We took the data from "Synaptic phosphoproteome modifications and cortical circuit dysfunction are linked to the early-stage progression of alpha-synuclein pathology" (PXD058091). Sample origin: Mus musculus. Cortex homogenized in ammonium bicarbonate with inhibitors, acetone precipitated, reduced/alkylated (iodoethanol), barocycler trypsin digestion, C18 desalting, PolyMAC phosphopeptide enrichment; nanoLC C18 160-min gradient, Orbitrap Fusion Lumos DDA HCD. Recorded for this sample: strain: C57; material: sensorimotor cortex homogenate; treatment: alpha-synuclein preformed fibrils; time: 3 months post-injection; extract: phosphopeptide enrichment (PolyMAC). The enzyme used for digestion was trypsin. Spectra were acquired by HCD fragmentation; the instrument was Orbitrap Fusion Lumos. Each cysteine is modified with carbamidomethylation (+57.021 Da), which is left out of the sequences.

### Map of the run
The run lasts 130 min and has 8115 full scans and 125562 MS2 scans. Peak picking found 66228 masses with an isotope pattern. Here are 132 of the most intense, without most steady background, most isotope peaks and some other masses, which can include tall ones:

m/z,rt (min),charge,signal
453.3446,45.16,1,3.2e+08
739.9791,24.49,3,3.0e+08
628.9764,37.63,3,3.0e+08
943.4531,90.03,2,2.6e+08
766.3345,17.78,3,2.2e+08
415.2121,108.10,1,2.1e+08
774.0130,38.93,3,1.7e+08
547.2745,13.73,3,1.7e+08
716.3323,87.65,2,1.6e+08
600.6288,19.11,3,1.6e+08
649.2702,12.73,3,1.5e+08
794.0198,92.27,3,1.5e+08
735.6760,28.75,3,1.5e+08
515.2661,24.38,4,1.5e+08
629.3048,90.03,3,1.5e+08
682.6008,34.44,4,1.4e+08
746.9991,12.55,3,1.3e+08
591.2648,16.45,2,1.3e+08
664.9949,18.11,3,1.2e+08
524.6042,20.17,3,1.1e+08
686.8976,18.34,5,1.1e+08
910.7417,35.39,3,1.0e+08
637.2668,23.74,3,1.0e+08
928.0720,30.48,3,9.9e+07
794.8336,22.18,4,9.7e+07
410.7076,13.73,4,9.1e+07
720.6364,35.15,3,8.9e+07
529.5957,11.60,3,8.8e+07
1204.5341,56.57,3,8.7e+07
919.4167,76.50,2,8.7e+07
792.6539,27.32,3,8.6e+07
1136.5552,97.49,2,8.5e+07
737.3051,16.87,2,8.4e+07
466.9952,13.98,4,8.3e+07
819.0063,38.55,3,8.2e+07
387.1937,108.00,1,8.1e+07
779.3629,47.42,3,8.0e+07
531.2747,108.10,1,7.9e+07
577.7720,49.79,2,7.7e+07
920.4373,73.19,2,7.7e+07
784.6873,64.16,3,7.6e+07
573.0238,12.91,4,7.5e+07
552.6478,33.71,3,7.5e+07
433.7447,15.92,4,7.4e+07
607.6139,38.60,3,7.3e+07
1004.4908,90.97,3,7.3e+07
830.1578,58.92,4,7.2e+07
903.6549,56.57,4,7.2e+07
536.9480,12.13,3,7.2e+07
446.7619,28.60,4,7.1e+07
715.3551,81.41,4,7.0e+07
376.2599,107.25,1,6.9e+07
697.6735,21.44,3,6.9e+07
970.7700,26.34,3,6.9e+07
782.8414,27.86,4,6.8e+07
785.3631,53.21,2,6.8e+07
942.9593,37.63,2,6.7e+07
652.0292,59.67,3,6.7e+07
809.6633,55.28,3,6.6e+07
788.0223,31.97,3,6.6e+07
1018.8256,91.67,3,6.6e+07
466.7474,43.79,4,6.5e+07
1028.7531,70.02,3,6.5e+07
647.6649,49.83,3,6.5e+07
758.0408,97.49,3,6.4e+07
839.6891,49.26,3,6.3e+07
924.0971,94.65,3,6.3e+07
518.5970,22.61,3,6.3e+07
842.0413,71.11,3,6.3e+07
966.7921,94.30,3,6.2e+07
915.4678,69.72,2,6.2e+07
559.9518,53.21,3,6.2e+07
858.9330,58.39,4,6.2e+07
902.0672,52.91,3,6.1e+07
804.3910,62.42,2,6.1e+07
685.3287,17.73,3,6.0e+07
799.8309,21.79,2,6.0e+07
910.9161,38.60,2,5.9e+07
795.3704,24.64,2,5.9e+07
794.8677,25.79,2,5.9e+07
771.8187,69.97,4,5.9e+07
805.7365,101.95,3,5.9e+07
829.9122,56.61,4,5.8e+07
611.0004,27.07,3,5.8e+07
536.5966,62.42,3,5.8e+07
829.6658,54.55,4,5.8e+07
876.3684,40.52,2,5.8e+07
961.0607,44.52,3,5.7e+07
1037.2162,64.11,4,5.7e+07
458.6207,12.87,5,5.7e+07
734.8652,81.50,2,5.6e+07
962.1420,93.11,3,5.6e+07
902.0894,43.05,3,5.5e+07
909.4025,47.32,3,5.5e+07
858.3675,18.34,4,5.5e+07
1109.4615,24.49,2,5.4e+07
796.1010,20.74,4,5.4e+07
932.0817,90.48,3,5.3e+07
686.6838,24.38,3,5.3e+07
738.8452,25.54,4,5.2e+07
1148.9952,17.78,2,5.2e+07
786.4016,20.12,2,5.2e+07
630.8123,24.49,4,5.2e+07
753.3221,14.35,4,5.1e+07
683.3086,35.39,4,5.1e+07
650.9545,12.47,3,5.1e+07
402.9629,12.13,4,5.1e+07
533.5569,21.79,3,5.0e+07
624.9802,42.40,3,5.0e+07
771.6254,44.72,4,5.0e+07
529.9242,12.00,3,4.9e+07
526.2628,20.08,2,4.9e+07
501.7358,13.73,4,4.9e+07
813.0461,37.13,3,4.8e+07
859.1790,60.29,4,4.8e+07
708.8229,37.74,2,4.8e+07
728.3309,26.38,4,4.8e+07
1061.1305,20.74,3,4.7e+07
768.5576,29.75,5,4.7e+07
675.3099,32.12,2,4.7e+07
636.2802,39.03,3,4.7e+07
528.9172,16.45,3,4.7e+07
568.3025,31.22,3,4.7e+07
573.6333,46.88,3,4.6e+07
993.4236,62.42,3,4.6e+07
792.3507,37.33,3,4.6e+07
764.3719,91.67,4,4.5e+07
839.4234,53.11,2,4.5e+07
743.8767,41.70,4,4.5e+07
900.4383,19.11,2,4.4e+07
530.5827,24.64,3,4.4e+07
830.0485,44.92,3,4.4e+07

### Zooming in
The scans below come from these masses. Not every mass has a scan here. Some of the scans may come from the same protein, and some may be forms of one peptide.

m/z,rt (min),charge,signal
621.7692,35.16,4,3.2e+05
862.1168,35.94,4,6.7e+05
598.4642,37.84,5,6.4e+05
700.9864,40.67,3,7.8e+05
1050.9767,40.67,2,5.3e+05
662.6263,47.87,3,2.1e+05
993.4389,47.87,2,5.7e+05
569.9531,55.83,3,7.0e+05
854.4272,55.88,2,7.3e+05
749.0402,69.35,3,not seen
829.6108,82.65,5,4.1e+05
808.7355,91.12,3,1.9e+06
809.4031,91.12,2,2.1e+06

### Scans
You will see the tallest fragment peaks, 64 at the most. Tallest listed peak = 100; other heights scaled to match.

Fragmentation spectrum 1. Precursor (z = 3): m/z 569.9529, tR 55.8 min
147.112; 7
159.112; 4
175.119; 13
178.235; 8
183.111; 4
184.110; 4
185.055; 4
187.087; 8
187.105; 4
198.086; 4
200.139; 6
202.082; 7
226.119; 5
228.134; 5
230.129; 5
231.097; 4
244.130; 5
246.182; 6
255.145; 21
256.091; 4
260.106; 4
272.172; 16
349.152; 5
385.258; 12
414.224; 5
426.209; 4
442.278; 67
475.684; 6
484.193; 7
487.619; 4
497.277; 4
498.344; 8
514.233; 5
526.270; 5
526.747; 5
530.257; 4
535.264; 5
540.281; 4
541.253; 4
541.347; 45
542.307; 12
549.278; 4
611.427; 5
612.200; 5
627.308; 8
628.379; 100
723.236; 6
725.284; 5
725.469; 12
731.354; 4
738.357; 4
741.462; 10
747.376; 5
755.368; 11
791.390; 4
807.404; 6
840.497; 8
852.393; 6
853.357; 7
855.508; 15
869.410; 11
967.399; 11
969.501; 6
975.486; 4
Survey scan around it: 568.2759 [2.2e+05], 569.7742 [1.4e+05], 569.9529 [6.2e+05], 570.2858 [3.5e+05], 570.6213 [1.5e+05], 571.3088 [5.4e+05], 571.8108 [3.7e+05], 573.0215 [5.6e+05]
ID: SNS[Phospho]KDIQNLSVGLPR - fairly high, 95%
Interpreted peaks: y1 at 175.119; y2 at 272.172; y3 at 385.258; y4 at 442.278; y5 at 541.347; y6 at 628.379; y7 at 741.462; y8 at 855.508; b2 at 202.082; b5 at 612.200; b6 at 725.284; b7 at 853.357; b8 at 967.399; b8++ at 484.193; y2-NH3 at 255.145; b2-NH3 at 185.055; b5-H3PO4 at 514.233; b6-H3PO4 at 627.308; b7-H3PO4 at 755.368; b8-H3PO4 at 869.410; b8-NH3++ at 475.684; b10-H3PO4++ at 535.264; internal-NL-CO at 200.139; internal-NL at 228.134; internal-KD at 244.130

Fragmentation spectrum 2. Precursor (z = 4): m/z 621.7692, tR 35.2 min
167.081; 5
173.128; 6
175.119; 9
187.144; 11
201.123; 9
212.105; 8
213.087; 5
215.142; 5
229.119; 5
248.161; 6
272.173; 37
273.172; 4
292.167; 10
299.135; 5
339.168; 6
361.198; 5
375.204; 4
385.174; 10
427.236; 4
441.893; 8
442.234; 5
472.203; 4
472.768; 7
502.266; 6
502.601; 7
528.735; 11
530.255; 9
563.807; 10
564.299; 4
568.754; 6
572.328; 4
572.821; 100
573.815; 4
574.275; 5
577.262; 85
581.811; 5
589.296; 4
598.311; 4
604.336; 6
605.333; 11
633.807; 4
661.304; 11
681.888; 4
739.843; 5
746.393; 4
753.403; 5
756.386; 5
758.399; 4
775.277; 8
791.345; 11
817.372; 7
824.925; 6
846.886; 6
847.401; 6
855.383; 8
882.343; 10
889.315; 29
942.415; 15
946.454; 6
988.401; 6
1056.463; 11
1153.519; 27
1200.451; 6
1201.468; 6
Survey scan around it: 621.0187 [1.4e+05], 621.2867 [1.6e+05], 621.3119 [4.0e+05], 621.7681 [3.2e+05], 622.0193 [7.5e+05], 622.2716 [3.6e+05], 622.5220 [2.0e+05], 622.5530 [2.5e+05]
ID: KY[Phospho]SNSDNVETIPNSGHMEEPR - very low, 35%; else KYS[Phospho]NSDNVETIPNSGHMEEPR - very low, 30%; else KYSNS[Phospho]DNVETIPNSGHMEEPR - very low, 30%
Too few site-determining ions to place the modification firmly.
Interpreted peaks for the leading candidate: y1 at 175.119; y2 at 272.173; y4 at 530.255; y5 at 661.304; y7 at 855.383; y8 at 942.415; y9 at 1056.463; y9++ at 528.735; y10 at 1153.519; y10++ at 577.262; y10+++ at 385.174; y11++ at 633.807; b6 at 775.277; b7 at 889.315; b8 at 988.401; y10-NH3++ at 568.754; y13-H2O++ at 739.843; y15-NH3++ at 846.886; b10-H2O at 1200.451; b10-NH3 at 1201.468; internal-TI-CO at 187.144; internal-VE-CO at 201.123; internal-PN at 212.105; internal-TI at 215.142; internal-VE at 229.119; internal-PNS at 299.135

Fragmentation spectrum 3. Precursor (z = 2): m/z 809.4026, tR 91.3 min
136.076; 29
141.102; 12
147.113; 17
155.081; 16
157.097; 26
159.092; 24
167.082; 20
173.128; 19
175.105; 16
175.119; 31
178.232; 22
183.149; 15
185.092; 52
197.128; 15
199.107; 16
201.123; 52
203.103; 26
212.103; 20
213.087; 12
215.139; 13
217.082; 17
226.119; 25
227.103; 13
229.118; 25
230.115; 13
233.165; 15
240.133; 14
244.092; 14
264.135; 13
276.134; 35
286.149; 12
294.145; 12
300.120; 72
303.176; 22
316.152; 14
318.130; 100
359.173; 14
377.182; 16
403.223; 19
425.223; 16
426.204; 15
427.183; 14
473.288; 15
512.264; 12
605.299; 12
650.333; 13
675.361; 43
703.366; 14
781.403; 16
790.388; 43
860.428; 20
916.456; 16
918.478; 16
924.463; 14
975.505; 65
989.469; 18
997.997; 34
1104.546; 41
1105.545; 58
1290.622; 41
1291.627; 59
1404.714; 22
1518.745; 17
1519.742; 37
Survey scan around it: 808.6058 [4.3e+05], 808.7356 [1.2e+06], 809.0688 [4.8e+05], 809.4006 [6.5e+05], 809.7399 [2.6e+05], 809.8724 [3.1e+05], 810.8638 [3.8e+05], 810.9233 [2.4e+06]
ID: VDLWEGKDMAAVQR - high, 99%
Interpreted peaks: y1 at 175.119; y2 at 303.176; y4 at 473.288; y6 at 675.361; y7 at 790.388; y8 at 918.478; y9 at 975.505; y10 at 1104.546; y11 at 1290.622; y13 at 1518.745; y2-NH3 at 286.149; immonium W at 159.092; y11 13C at 1291.627

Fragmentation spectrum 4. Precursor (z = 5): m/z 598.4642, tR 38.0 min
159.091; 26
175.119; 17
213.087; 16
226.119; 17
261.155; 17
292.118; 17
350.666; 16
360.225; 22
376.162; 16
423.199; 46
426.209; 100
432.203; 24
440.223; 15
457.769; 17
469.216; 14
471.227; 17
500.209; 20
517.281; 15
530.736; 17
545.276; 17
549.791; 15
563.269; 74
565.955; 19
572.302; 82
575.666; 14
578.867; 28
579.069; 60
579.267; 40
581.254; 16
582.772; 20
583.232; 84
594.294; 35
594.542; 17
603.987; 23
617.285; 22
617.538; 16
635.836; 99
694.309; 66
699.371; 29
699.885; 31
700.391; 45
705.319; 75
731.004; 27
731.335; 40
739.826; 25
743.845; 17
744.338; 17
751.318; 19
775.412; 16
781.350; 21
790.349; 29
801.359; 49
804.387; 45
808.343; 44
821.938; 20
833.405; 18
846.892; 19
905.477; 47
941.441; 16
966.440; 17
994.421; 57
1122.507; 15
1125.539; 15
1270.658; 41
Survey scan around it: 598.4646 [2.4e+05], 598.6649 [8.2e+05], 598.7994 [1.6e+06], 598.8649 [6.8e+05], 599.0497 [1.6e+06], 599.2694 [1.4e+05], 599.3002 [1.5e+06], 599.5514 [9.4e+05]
ID: RGPDHHFS[Phospho]GSTKDVSEETHVCLPCR - low, 60%; else RGPDHHFSGS[Phospho]TKDVSEETHVCLPCR - very low, 35%
Too few site-determining ions to place the modification firmly.
Interpreted peaks for the leading candidate: y1 at 175.119; y3 at 432.203; y5 at 705.319; y6 at 804.387; y7 at 941.441; y7++ at 471.227; y12++ at 743.845; b4 at 426.209; b5 at 563.269; b6++ at 350.666; b10-H3PO4++ at 530.736; prec-H3PO4^5 at 578.867; prec-H3PO4^5 13C at 579.069; prec-H3PO4^5 13C2 at 579.267

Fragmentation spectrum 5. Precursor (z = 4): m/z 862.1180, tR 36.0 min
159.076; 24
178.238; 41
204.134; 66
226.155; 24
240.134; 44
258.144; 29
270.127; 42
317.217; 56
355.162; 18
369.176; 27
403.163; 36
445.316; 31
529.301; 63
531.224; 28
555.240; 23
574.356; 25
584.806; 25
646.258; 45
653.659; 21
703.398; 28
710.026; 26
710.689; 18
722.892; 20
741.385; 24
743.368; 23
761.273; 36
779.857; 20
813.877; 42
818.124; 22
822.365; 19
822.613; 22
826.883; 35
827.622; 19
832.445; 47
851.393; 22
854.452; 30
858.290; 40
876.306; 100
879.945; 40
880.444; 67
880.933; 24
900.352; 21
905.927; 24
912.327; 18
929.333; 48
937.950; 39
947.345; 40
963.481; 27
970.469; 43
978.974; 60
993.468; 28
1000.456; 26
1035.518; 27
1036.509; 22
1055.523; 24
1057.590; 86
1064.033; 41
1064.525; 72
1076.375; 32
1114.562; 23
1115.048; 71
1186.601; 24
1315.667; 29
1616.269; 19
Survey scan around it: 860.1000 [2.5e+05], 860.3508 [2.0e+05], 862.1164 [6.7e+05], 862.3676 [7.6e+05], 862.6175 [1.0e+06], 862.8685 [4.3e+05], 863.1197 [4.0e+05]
ID: unassigned

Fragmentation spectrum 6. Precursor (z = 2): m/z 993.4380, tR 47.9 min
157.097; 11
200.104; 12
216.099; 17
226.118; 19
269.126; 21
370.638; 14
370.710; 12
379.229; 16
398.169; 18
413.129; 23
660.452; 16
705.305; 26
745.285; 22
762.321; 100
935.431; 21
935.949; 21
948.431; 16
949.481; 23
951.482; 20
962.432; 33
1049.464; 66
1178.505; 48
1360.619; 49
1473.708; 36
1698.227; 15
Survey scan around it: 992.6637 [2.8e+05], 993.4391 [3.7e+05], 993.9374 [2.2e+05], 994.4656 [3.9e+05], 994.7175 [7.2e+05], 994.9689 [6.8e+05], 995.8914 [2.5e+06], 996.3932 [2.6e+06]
ID: QASQLS[Phospho]LESTVGPCGERS - fairly high, 85%
Interpreted peaks: y6 at 705.305; y7 at 762.321; y9 at 962.432; y10 at 1049.464; y11 at 1178.505; b2 at 200.104; y7-NH3 at 745.285; y14-H3PO4 at 1473.708; b3-H2O at 269.126; b4-NH3 at 398.169; b13-H2O at 1360.619; internal-VG at 157.097; internal-SQ at 216.099

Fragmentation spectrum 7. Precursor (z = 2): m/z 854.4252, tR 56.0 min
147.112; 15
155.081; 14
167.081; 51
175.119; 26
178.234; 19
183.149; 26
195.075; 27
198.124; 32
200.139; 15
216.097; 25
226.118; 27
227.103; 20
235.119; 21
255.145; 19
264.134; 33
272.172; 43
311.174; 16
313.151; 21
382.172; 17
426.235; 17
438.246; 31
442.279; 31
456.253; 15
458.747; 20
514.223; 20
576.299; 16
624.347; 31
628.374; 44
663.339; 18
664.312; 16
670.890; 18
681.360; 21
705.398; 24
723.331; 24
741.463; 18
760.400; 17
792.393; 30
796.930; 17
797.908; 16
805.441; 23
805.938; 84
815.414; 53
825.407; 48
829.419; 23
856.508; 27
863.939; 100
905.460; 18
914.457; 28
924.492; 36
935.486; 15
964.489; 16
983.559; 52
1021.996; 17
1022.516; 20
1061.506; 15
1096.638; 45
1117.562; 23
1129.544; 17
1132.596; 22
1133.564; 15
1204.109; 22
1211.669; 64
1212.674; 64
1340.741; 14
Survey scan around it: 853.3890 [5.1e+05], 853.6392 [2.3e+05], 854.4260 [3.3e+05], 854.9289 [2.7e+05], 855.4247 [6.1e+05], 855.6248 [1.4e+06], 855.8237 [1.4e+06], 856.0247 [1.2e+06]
The same neutral mass as scan 1, in a different charge state and at about the same time. A modification may sit on another residue here, which would move the fragments between the two sites. The peaks in common include scan 1's y1, y2, y4, y6 and y7.
ID: S[Phospho]NSKDIQNLSVGLPR - fairly high, 90%; else SNS[Phospho]KDIQNLSVGLPR - very low, 10%
Too few site-determining ions to place the modification firmly.
Interpreted peaks for the leading candidate: y1 at 175.119; y2 at 272.172; y4 at 442.279; y6 at 628.374; y7 at 741.463; y9 at 983.559; y10 at 1096.638; y11 at 1211.669; y2-NH3 at 255.145; y13-NH3++ at 705.398; b5-H3PO4 at 514.223; prec-H3PO4++ at 805.441; y11 13C at 1212.674

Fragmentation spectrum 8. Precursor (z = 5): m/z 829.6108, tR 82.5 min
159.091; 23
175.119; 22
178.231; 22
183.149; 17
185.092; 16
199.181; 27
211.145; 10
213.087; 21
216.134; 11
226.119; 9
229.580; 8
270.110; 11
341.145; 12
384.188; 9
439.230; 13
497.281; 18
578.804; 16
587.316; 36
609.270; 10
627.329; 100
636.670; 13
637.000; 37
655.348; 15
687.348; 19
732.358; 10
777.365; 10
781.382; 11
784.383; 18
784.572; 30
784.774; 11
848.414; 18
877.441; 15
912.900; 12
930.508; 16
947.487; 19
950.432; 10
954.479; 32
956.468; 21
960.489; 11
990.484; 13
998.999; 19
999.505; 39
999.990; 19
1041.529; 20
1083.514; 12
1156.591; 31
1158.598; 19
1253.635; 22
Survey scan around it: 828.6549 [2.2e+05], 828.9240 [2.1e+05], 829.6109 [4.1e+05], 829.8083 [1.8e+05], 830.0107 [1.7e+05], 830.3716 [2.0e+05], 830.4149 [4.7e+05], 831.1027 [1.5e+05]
ID: LLPDGAADGSFYLHSPEGLSKPPLS[Phospho]PYPPEGASKPLSDR picked at isotope +1 - very low, 25%; else LLPDGAADGSFYLHS[Phospho]PEGLSKPPLSPYPPEGASKPLSDR picked at isotope +1 - very low, 15%; else LLPDGAADGSFYLHSPEGLS[Phospho]KPPLSPYPPEGASKPLSDR picked at isotope +1 - very low, 5%
Too few site-determining ions to place the modification firmly.
Interpreted peaks for the leading candidate: y1 at 175.119; y5 at 587.316; y9 at 930.508; y11 at 1156.591; y11++ at 578.804; y12 at 1253.635; y12++ at 627.329; y21++ at 1158.598; y10-H2O at 1041.529; a2 at 199.181; internal-PDG at 270.110; internal-PDGA at 341.145

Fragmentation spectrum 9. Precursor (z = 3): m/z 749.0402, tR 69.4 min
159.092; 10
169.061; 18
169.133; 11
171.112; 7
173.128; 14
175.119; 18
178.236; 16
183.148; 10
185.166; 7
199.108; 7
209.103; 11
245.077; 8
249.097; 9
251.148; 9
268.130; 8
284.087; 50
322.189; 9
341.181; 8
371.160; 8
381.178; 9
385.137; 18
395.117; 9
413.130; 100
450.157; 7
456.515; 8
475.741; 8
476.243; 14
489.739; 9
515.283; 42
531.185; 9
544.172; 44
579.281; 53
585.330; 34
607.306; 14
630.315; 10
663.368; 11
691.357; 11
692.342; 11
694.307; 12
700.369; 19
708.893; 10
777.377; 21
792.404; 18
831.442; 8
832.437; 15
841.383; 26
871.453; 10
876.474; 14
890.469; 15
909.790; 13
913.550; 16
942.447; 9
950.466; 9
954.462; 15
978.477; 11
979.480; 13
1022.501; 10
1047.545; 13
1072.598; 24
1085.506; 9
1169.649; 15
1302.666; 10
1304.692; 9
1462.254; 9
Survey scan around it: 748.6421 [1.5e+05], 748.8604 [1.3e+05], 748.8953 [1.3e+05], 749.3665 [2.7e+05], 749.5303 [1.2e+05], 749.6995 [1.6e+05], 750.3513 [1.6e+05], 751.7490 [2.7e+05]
ID: AHLSNS[Phospho]VTWPPVNVGSATVTK - very low, 35%; else AHLS[Phospho]NSVTWPPVNVGSATVTK - very low, 35%; else AHLSNSVT[Phospho]WPPVNVGSATVTK - very low, 20%
Too few site-determining ions to place the modification firmly.
Interpreted peaks for the leading candidate: y7 at 663.368; y9 at 876.474; y11 at 1072.598; y12 at 1169.649; y12++ at 585.330; b2 at 209.103; b3 at 322.189; b7-H3PO4 at 691.357; b8-H3PO4 at 792.404; b9-H3PO4 at 978.477; b9-H3PO4++ at 489.739; immonium W at 159.092

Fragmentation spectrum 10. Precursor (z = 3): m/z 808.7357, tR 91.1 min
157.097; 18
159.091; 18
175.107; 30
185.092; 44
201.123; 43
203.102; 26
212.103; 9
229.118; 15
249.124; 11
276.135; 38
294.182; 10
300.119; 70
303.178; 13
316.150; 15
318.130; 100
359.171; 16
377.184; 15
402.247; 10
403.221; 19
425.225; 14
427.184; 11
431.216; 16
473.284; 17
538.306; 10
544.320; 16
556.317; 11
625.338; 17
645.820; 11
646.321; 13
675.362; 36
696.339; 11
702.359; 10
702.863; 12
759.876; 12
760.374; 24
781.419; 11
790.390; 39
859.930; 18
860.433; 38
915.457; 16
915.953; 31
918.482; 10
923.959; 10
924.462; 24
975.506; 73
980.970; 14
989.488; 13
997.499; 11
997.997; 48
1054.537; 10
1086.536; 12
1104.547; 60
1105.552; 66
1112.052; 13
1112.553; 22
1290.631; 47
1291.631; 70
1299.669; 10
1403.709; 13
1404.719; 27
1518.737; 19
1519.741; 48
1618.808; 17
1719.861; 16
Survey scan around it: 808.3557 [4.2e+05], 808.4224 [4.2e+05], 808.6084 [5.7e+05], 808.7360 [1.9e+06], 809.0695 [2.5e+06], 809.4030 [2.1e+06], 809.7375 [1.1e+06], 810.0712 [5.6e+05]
Relative to scan 3, this peptide measures about 806.39 Da heavier. Shared peaks include scan 3's y4, y6, y7, y8, y9, y10, y11 and y13.
ID: TTDIFQTVDLWEGKDMAAVQR - high, 99%
Interpreted peaks: y2 at 303.178; y3 at 402.247; y4 at 473.284; y5 at 544.320; y6 at 675.362; y7 at 790.390; y8 at 918.482; y9 at 975.506; y10 at 1104.547; y11 at 1290.631; y11++ at 645.820; y12 at 1403.709; y12++ at 702.359; y13 at 1518.737; y13++ at 759.876; y15++ at 859.930; y16++ at 923.959; y17++ at 997.499; b2 at 203.102; b3 at 318.130; b4 at 431.216; y10-H2O at 1086.536; b2-H2O at 185.092; b3-H2O at 300.119; a2 at 175.107; a4 at 403.221; internal-TV at 201.123; internal-DI at 229.118; internal-FQ at 276.135; internal-TVD at 316.150; internal-FQT-H2O at 359.171; internal-FQT at 377.184; immonium W at 159.091; y11++ 13C at 646.321; y12++ 13C at 702.863; y10 13C at 1105.552; y11 13C at 1291.631

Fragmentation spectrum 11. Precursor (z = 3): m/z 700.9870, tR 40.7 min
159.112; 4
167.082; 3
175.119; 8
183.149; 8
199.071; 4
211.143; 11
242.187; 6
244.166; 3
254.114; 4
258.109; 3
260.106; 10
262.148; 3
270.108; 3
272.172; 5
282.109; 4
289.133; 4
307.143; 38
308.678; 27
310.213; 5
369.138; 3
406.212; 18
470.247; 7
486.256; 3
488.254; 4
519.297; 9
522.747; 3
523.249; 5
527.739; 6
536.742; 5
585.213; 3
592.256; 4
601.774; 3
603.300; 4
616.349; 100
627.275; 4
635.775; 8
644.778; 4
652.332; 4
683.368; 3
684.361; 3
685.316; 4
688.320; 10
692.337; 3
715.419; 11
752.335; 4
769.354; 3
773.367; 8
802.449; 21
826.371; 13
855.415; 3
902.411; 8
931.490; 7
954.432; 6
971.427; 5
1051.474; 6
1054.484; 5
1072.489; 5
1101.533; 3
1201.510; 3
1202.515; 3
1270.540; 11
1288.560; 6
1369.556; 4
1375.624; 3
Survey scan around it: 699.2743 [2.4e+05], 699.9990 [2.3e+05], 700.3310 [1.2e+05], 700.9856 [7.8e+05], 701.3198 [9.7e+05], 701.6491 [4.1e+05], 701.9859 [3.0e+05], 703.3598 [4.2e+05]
ID: LKEDSEAES[Phospho]TESVPLVCK - fairly high, 90%; else LKEDSEAEST[Phospho]ESVPLVCK - very low, 10%
Too few site-determining ions to place the modification firmly.
Interpreted peaks for the leading candidate: y2 at 307.143; y3 at 406.212; y4 at 519.297; y5 at 616.349; y5++ at 308.678; y6 at 715.419; y7 at 802.449; y8 at 931.490; b2 at 242.187; b4 at 486.256; b7 at 773.367; b8 at 902.411; y2-H2O at 289.133; b9-H3PO4 at 971.427; b10-H3PO4 at 1072.489; b10-H3PO4++ at 536.742; b12-H3PO4 at 1288.560; b12-H3PO4++ at 644.778; internal-PL-CO at 183.149; internal-PL at 211.143; internal-VC at 260.106; internal-VPL at 310.213; internal-PLVC at 470.247

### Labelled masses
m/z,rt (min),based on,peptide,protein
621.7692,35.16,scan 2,KY[Phospho]SNSDNVETIPNSGHMEEPR (site uncertain),Gpr158
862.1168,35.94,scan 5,unknown,-
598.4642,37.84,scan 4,RGPDHHFS[Phospho]GSTKDVSEETHVCLPCR (site uncertain),Gpr158
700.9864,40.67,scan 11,LKEDSEAES[Phospho]TESVPLVCK (site uncertain),Gpr158
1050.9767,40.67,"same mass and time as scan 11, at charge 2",LKEDSEAES[Phospho]TESVPLVCK (site uncertain),Gpr158
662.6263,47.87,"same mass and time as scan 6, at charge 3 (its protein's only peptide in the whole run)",QASQLS[Phospho]LESTVGPCGERS,Rims4 (rests on one peptide)
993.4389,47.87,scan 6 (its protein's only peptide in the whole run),QASQLS[Phospho]LESTVGPCGERS,Rims4 (rests on one peptide)
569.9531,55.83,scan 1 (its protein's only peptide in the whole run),SNS[Phospho]KDIQNLSVGLPR,Cdkl5 (rests on one peptide)
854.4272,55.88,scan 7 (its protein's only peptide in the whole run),S[Phospho]NSKDIQNLSVGLPR (site uncertain),Cdkl5 (rests on one peptide)
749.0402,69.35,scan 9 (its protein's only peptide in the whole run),AHLSNS[Phospho]VTWPPVNVGSATVTK (site uncertain),Gprasp2 (rests on one peptide)
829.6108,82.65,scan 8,LLPDGAADGSFYLHSPEGLSKPPLS[Phospho]PYPPEGASKPLSDR picked at isotope +1 (only a guess),"Camsap3, if the peptide is right"
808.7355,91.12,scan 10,TTDIFQTVDLWEGKDMAAVQR,Tagln3
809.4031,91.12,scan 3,VDLWEGKDMAAVQR,Tagln3

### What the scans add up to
- Scans 2, 4 and 11: 3 peptides of Metabotropic glycine receptor (Gpr158, Q8C419). These scans cover residues 372-396, 861-878 and 942-962 of its 1200 residues.
- Scans 3 and 10: 2 peptides of Transgelin-3 (Tagln3, Q9R1Q8). These scans cover residues 107-127 of its 199 residues.